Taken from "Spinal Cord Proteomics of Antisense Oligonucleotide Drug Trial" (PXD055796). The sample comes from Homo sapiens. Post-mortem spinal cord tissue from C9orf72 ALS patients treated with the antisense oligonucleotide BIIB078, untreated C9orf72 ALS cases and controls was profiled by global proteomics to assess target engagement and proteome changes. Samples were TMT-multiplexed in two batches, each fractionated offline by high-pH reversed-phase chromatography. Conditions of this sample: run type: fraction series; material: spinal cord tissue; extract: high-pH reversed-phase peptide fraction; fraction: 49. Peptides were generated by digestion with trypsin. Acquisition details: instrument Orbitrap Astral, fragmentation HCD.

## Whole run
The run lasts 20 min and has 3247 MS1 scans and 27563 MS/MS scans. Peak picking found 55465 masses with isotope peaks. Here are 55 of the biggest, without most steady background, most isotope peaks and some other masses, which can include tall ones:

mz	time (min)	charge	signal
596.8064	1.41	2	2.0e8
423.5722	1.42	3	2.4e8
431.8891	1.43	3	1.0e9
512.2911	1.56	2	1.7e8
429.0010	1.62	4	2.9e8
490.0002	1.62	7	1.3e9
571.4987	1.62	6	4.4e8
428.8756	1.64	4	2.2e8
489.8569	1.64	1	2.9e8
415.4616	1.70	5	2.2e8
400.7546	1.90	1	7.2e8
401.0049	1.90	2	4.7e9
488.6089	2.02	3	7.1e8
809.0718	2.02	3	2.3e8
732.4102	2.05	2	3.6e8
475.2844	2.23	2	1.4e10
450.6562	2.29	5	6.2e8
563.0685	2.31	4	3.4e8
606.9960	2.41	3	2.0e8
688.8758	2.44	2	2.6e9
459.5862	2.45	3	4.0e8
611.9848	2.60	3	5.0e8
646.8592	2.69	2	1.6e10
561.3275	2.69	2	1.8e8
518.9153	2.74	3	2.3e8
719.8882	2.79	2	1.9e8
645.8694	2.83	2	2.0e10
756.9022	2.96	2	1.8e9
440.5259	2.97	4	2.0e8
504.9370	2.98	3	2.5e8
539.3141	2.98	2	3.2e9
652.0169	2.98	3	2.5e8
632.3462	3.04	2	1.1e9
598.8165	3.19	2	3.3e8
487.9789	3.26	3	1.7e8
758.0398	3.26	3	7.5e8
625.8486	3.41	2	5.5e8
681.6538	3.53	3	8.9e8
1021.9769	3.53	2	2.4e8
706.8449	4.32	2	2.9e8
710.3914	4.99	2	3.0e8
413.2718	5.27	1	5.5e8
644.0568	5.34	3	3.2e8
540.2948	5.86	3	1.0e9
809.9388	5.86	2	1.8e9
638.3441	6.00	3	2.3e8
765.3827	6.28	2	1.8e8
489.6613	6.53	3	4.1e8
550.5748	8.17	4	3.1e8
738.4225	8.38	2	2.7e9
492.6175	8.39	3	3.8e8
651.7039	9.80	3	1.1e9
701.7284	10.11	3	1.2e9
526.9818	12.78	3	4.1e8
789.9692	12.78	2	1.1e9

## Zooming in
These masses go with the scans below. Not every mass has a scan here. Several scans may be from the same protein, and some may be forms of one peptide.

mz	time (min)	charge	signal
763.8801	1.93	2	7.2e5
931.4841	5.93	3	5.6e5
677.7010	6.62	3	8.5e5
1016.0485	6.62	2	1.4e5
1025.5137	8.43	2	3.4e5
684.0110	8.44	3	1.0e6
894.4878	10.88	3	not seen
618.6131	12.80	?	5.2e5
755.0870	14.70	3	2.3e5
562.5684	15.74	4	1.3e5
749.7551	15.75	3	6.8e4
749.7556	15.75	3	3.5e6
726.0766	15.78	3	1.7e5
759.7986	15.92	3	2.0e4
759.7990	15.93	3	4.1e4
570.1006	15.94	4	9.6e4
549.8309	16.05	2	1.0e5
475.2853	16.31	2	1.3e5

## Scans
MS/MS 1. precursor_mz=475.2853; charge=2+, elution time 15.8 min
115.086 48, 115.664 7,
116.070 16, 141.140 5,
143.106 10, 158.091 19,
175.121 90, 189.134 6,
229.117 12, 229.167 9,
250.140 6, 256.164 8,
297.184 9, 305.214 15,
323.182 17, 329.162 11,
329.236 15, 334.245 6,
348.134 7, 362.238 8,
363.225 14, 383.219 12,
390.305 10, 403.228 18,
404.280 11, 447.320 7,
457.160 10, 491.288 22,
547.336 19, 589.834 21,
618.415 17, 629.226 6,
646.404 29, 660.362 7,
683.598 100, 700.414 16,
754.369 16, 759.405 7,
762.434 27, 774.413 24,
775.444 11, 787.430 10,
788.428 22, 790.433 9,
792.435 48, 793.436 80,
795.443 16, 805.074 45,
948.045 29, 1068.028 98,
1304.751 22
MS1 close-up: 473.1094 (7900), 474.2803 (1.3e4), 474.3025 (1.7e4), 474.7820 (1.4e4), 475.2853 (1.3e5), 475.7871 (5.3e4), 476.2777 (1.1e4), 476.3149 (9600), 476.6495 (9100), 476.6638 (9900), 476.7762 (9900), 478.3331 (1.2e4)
Annotation: none made
Best hit: no reliable match

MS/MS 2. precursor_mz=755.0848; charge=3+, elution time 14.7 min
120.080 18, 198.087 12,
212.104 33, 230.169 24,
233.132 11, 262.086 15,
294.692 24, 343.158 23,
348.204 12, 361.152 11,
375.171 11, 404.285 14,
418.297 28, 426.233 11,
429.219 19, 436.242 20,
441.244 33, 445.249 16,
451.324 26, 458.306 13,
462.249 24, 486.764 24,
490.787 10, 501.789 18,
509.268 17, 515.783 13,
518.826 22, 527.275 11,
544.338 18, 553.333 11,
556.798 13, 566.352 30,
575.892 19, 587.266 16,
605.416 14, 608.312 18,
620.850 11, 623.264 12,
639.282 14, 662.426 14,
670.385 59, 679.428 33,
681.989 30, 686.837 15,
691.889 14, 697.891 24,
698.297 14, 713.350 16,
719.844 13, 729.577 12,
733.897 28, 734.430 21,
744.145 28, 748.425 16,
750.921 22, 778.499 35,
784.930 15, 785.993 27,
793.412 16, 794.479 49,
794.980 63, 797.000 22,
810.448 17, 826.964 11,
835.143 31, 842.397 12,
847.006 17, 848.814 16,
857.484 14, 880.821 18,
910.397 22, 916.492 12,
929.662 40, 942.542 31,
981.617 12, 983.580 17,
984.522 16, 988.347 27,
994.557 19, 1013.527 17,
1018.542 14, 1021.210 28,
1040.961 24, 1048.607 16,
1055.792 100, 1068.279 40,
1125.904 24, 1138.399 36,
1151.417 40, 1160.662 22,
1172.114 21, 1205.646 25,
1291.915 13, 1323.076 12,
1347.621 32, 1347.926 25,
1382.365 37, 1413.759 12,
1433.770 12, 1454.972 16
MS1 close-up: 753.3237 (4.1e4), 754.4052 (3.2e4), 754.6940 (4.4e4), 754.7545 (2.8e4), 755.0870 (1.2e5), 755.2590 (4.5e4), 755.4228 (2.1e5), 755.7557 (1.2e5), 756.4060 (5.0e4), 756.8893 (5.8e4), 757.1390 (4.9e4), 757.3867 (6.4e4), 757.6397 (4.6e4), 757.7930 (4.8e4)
Annotation: 451.324: y1 +K(tmtpro), 566.352: y2 +D, 679.428: y3 +L, 778.499: y4 +V, 691.889: y9²⁺, 670.385: b3 +(tmtpro)-AFF, 120.080: immonium F
Best hit: (tmtpro)-AFFPNM(ox)VNMIVLDK(tmtpro) [0.55]; or (tmtpro)-AFFPNMVNM(ox)IVLDK(tmtpro) [0.35]
Source protein: Protein-arginine deiminase type-2 (PADI2, Q9Y2J8)

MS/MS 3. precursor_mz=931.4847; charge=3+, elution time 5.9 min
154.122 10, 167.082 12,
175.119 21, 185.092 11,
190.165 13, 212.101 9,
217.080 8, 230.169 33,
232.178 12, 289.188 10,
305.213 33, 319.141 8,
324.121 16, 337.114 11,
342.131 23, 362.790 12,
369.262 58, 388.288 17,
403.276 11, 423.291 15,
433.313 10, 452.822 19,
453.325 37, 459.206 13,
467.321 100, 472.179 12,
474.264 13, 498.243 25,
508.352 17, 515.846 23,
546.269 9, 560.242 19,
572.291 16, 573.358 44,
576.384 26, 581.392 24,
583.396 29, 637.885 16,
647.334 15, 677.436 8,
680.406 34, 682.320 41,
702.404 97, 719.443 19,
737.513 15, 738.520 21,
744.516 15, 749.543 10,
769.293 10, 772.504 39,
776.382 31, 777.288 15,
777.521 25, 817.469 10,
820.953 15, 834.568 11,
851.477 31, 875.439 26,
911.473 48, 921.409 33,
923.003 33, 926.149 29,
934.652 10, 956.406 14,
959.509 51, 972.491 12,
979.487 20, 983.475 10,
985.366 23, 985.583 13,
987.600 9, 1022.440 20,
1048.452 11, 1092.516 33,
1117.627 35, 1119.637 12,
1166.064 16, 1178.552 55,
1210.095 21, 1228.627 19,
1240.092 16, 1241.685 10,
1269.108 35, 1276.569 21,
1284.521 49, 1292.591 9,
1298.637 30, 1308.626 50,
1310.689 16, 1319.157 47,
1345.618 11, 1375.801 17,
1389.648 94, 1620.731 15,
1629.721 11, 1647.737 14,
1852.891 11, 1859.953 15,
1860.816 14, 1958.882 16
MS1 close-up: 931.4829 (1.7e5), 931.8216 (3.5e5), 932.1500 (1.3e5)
Annotation: 175.119: y1 +R, 647.334: y5, 776.382: y6 +E, 875.439: y7 +V, 546.269: y9²⁺ +TD, 1178.552: y10 +S, 1292.591: y11 +N, 1389.648: y12 +P, 1647.737: y14 +EE, 1958.882: y17 +VPD, 737.513: b1 +(tmtpro)-K(tmtpro), 369.262: b1²⁺, 834.568: b2 +P, 467.321: b3²⁺ +V, 515.846: b4²⁺ +P, 573.358: b5²⁺ +D, 637.885: b6²⁺ +E, 702.404: b7²⁺ +E, 851.477: b10²⁺ +PNS, 959.509: b12²⁺ +TD, 1629.721: y14-H2O, 921.409: y16-H2O²⁺, 324.121: PDE-H2O internal, 342.131: PDE internal, 459.206: VEET internal, 305.213: cleaved tag
Best hit: (tmtpro)-K(tmtpro)PVPDEEPNSTDVEETLER [0.99]
Source protein: Tropomodulin-1 (TMOD1, P28289)

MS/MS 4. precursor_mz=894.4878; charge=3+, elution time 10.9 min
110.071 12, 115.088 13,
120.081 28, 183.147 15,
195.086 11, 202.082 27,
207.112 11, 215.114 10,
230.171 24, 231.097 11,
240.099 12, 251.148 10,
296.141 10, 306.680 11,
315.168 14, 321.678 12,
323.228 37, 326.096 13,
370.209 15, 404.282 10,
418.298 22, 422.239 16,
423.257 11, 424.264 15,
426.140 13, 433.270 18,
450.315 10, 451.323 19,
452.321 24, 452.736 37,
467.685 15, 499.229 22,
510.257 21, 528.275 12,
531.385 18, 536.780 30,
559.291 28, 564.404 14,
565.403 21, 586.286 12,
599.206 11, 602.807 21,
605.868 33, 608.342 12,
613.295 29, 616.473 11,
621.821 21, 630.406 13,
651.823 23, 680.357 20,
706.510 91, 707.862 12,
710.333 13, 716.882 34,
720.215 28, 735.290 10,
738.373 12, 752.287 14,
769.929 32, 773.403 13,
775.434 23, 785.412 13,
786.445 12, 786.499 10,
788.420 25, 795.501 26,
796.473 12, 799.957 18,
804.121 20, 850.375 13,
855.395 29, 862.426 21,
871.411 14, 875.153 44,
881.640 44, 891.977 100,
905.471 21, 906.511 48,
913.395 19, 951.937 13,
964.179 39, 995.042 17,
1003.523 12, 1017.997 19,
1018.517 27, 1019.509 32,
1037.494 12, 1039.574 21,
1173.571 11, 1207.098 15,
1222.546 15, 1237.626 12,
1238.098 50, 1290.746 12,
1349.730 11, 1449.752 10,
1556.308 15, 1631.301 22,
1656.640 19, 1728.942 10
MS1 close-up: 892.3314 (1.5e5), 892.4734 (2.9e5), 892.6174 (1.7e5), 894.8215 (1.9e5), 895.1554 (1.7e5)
Annotation: 451.323: y1 +K(tmtpro), 564.404: y2 +L, 404.282: b1 +(tmtpro)-V, 775.434: b4 +ENQ, 1018.517: b6 +EN
Best hit: (tmtpro)-VENQENVSNLVIEDTELK(tmtpro) [0.90]
Source protein: Adenylyl cyclase-associated protein 1 (CAP1, Q01518)

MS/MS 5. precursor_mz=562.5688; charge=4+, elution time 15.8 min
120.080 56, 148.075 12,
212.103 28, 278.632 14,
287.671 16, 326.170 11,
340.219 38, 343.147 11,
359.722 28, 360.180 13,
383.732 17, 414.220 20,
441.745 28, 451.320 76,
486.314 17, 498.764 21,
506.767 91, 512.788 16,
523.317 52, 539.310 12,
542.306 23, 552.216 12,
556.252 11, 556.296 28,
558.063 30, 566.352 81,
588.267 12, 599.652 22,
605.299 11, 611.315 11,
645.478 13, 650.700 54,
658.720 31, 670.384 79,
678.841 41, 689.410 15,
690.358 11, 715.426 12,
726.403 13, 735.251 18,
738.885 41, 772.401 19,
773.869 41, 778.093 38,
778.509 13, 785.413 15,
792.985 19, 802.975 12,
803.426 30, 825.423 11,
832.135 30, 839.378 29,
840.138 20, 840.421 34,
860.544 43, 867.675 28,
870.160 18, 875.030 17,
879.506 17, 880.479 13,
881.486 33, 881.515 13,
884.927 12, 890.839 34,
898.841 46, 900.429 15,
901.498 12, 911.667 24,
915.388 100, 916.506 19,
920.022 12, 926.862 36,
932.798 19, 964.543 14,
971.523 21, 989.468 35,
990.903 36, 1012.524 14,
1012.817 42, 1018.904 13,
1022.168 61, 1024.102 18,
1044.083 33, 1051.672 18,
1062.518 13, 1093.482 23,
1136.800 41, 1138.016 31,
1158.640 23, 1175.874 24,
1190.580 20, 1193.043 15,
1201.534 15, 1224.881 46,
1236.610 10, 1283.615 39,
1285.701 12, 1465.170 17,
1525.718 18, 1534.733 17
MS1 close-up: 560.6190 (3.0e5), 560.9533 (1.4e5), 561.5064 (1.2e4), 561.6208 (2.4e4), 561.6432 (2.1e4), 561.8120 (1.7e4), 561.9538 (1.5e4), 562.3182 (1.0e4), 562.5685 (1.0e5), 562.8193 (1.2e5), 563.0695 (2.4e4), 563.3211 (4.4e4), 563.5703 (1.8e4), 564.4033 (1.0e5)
Annotation: 451.320: y1 +K(tmtpro), 566.352: y2 +D, 340.219: y3²⁺ +L, 778.509: y4 +V, 523.317: b2 +(tmtpro)-AF, 670.384: b3 +F, 881.486: b5 +PN, 1012.524: b6 +M, 558.063: prec-H2O⁴⁺, 120.080: immonium F
Best hit: (tmtpro)-AFFPNMVNMIVLDK(tmtpro) [0.99]
Source protein: Protein-arginine deiminase type-2 (PADI2, Q9Y2J8)

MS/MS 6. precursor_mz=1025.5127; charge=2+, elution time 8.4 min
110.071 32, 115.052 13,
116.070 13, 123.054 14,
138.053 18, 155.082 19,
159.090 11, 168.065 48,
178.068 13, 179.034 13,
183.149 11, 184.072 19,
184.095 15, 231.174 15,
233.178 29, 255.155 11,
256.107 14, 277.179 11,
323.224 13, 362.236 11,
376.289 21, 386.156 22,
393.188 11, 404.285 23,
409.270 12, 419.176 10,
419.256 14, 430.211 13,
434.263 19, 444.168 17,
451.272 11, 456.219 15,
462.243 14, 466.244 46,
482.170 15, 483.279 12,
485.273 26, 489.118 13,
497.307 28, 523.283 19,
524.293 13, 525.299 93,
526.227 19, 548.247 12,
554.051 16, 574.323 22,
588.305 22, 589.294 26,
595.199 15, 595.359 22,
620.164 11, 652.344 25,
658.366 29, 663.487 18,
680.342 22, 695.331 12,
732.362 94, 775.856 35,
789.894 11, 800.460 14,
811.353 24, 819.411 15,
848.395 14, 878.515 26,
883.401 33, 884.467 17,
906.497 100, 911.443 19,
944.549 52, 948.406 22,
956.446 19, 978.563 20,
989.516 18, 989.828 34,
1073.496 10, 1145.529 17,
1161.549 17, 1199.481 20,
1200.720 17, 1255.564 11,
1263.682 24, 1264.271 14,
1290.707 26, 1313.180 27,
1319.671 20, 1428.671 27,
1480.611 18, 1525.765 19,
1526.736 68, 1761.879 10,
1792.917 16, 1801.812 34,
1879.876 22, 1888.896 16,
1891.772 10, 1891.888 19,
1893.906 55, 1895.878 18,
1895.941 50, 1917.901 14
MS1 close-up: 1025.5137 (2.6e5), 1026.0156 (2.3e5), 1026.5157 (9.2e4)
Annotation: 732.362: y5, 1073.496: y8 +PED, 1428.671: y12, 362.236: b1 +(tmtpro)-G, 525.299: b2 +Y, 906.497: b6, 1255.564: y10-NH3, 497.307: a2, 159.090: immonium W
Best hit: (tmtpro)-GYPGVQAPEDLEWER [0.90]
Source protein: Secretogranin-1 (CHGB, P05060)

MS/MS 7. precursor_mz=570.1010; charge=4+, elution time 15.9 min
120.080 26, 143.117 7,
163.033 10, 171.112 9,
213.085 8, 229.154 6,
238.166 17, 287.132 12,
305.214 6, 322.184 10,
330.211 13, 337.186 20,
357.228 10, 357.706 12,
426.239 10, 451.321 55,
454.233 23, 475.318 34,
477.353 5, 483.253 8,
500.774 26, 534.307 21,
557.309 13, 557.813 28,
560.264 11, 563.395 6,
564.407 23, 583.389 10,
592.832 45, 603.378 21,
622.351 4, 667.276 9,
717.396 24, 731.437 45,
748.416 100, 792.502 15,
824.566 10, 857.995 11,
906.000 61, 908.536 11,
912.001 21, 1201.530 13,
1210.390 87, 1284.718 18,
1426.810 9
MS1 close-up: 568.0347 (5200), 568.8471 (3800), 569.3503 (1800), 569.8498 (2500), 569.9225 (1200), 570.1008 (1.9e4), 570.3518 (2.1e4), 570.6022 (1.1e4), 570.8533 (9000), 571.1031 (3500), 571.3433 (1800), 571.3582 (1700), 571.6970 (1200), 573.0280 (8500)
Annotation: 451.321: y1 +K(tmtpro), 564.407: y2 +L, 824.566: y4 +IF, 475.318: b2 +(tmtpro)-AV, 603.378: b3 +Q, 731.437: b4 +Q, 454.233: PDGLA internal, 120.080: immonium F, 305.214: cleaved tag
Best hit: (tmtpro)-AVQQPDGLAVLGIFLK(tmtpro) [0.90]
Source protein: Carbonic anhydrase 2 (CA2, P00918)

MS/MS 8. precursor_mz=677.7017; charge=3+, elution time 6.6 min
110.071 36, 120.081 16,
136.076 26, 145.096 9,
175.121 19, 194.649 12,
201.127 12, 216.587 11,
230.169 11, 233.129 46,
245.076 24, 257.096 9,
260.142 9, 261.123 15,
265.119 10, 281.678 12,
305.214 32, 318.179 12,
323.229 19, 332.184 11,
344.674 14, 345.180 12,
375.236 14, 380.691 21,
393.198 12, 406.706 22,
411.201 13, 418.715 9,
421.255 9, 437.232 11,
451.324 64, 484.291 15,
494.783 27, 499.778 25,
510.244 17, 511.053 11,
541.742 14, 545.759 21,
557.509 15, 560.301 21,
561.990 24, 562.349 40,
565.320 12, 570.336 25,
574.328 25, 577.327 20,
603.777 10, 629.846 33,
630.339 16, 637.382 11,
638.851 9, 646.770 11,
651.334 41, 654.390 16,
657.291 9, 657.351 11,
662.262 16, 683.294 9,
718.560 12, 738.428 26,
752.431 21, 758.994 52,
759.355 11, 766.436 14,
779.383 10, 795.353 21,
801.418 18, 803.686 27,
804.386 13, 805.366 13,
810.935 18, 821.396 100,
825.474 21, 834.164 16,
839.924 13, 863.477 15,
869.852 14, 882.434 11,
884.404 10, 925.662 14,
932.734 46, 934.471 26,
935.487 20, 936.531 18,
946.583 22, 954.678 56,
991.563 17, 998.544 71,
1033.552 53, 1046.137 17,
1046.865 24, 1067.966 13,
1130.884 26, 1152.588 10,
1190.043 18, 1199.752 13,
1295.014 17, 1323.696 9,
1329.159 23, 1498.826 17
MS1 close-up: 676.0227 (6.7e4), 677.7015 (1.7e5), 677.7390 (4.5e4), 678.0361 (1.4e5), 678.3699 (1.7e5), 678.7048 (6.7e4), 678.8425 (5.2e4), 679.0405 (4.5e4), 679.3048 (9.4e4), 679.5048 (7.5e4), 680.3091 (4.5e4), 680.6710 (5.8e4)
Annotation: 451.324: y1 +K(tmtpro), 637.382: y3 +GE, 738.428: y4 +T, 998.544: y6 +PY, 499.778: y6²⁺, 577.327: b2 +(tmtpro)-DR(cit), 821.396: b4 +ED, 411.201: b4²⁺, 934.471: b5 +L, 1033.552: b6 +V, 562.349: y2-H2O, 281.678: y2-H2O²⁺, 560.301: b2-NH3, 345.180: b3-NH3²⁺, 136.076: immonium Y, 305.214: cleaved tag
Best hit: (tmtpro)-DR(cit)EDLVPYTGEK(tmtpro) [0.90]
Source protein: Tropomodulin-1 (TMOD1, P28289)

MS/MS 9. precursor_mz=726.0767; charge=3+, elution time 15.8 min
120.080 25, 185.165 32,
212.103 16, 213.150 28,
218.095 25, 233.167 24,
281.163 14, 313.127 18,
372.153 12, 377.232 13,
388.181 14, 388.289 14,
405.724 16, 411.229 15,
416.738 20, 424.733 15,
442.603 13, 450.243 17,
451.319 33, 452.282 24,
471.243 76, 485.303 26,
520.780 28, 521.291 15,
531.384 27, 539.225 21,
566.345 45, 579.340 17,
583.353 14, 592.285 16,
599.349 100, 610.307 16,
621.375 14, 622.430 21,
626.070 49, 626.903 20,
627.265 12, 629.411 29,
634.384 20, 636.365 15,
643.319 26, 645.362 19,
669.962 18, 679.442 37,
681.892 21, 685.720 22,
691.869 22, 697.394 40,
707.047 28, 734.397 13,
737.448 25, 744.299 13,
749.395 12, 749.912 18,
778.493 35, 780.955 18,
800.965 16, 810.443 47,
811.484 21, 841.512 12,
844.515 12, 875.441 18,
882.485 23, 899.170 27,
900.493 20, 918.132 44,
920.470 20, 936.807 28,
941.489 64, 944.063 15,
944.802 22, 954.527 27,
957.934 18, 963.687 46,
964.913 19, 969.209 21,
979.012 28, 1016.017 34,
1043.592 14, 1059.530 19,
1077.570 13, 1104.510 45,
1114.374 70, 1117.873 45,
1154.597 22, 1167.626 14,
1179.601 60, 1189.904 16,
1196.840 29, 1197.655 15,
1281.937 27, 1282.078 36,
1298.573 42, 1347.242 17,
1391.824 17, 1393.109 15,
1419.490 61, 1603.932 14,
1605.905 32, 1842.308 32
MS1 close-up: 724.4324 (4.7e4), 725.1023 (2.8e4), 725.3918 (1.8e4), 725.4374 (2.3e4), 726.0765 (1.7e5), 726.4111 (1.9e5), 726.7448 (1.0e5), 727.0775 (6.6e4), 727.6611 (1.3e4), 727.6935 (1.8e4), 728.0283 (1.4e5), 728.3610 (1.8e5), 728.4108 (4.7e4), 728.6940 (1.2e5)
Relative to scan 5, the neutral mass is about 71.04 Da lighter. Recurring here: scan 5's y1, y2 and y4. Moved by the same mass: scan 5's b2 to 452.282 (b1 here), b3 to 599.349 (b2 here), b5 to 810.443 (b4 here), b6 to 941.489 (b5 here).
Annotation: 451.319: y1 +K(tmtpro), 566.345: y2 +D, 778.493: y4 +VL, 452.282: b1 +(tmtpro)-F, 599.349: b2 +F, 810.443: b4 +PN, 941.489: b5 +M, 1154.597: b7 +VN, 120.080: immonium F
Best hit: (tmtpro)-FFPNMVNMIVLDK(tmtpro) [0.99]
Source protein: Protein-arginine deiminase type-2 (PADI2, Q9Y2J8)

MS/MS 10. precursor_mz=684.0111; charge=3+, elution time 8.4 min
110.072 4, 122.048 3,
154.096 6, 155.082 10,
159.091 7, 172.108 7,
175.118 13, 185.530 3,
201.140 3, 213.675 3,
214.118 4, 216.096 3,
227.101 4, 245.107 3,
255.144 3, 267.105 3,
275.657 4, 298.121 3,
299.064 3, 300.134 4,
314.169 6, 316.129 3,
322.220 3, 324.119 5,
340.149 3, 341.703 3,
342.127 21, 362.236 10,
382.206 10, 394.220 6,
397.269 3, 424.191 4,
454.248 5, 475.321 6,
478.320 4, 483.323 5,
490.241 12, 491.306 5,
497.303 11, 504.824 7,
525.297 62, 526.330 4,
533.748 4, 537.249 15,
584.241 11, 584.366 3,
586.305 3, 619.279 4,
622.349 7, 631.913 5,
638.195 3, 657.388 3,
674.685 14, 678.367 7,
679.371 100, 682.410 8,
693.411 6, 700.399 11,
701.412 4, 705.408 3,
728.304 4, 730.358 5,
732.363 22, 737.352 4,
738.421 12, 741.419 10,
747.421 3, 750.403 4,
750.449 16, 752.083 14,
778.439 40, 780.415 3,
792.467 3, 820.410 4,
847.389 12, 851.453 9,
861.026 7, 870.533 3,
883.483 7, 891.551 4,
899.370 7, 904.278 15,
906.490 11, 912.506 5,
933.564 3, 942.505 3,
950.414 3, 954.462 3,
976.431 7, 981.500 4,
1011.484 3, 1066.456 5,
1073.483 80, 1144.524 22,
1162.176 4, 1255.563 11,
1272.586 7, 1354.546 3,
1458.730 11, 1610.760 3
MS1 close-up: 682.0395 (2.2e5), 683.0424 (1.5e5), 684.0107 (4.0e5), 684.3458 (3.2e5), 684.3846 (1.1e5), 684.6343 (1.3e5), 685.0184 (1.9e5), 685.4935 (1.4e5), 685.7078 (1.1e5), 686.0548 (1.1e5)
Same neutral mass as scan 6, in a different charge state and at about the same time. Recurring here: that scan's b1, b2, b6, y5 and y8.
Annotation: 175.118: y1 +R, 490.241: y3 +WE, 619.279: y4 +E, 732.363: y5 +L, 847.389: y6 +D, 976.431: y7 +E, 1073.483: y8 +P, 537.249: y8²⁺, 1144.524: y9 +A, 1272.586: y10 +Q, 362.236: b1 +(tmtpro)-G, 525.297: b2 +Y, 622.349: b3 +P, 679.371: b4 +G, 778.439: b5 +V, 906.490: b6 +Q, 1255.563: y10-NH3, 497.303: a2, 750.449: a5, 155.082: PG internal, 227.101: PE internal, 316.129: EW internal, 324.119: PED-H2O internal, 342.127: PED internal, 382.206: PGVQ internal, 159.091: immonium W
Best hit: (tmtpro)-GYPGVQAPEDLEWER [0.99]
Source protein: Secretogranin-1 (CHGB, P05060)

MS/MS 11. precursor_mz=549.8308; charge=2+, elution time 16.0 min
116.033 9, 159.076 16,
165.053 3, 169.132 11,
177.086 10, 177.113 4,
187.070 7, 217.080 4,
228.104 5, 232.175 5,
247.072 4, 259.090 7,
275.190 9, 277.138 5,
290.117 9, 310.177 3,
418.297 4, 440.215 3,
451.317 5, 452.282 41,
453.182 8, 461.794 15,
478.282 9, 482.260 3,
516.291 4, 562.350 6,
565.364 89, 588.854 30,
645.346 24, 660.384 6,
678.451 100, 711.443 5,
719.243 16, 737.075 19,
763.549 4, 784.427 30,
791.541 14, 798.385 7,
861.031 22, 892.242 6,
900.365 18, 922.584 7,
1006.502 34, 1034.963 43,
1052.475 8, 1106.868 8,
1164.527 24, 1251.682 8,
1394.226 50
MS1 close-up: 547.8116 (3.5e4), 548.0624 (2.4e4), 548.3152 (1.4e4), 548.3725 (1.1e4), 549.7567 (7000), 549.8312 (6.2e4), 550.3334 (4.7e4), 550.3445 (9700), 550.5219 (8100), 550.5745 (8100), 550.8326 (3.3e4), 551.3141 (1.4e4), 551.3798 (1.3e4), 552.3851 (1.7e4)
Annotation: 177.086: y2 +AS, 452.282: b1 +(tmtpro)-F, 565.364: b2 +L, 678.451: b3 +L, 791.541: b4 +L, 922.584: b5 +M, 159.076: y2-H2O, 290.117: y3-H2O, 516.291: y5-H2O
Best hit: (tmtpro)-FLLLMAS [0.95]
Source protein: Protein-arginine deiminase type-2 (PADI2, Q9Y2J8)

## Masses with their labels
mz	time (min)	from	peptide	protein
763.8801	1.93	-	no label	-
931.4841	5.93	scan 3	(tmtpro)-K(tmtpro)PVPDEEPNSTDVEETLER	TMOD1
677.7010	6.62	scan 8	(tmtpro)-DR(cit)EDLVPYTGEK(tmtpro)	TMOD1
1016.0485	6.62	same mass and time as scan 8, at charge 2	(tmtpro)-DR(cit)EDLVPYTGEK(tmtpro)	TMOD1
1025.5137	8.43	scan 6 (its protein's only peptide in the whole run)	(tmtpro)-GYPGVQAPEDLEWER	CHGB (rests on one peptide)
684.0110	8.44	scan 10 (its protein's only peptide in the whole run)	(tmtpro)-GYPGVQAPEDLEWER	CHGB (rests on one peptide)
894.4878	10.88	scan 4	(tmtpro)-VENQENVSNLVIEDTELK(tmtpro)	CAP1
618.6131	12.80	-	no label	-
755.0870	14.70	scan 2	(tmtpro)-AFFPNM(ox)VNMIVLDK(tmtpro) (site uncertain)	PADI2
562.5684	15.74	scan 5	(tmtpro)-AFFPNMVNMIVLDK(tmtpro)	PADI2
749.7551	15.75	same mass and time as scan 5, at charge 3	(tmtpro)-AFFPNMVNMIVLDK(tmtpro)	PADI2
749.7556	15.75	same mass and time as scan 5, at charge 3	(tmtpro)-AFFPNMVNMIVLDK(tmtpro)	PADI2
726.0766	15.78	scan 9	(tmtpro)-FFPNMVNMIVLDK(tmtpro)	PADI2
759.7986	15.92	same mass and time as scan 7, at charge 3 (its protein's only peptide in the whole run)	(tmtpro)-AVQQPDGLAVLGIFLK(tmtpro)	CA2 (rests on one peptide)
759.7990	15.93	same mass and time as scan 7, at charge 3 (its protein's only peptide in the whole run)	(tmtpro)-AVQQPDGLAVLGIFLK(tmtpro)	CA2 (rests on one peptide)
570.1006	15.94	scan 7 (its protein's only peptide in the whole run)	(tmtpro)-AVQQPDGLAVLGIFLK(tmtpro)	CA2 (rests on one peptide)
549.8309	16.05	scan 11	(tmtpro)-FLLLMAS	PADI2
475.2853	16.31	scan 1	no label	-

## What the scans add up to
- Scans 2, 5, 9 and 11: 3 peptides of Protein-arginine deiminase type-2 (PADI2, Q9Y2J8). These scans cover residues 487-493 and 583-596 of its 665 residues.
- Scans 3 and 8: 2 peptides of Tropomodulin-1 (TMOD1, P28289). These scans cover residues 80-91 and 171-189 of its 359 residues.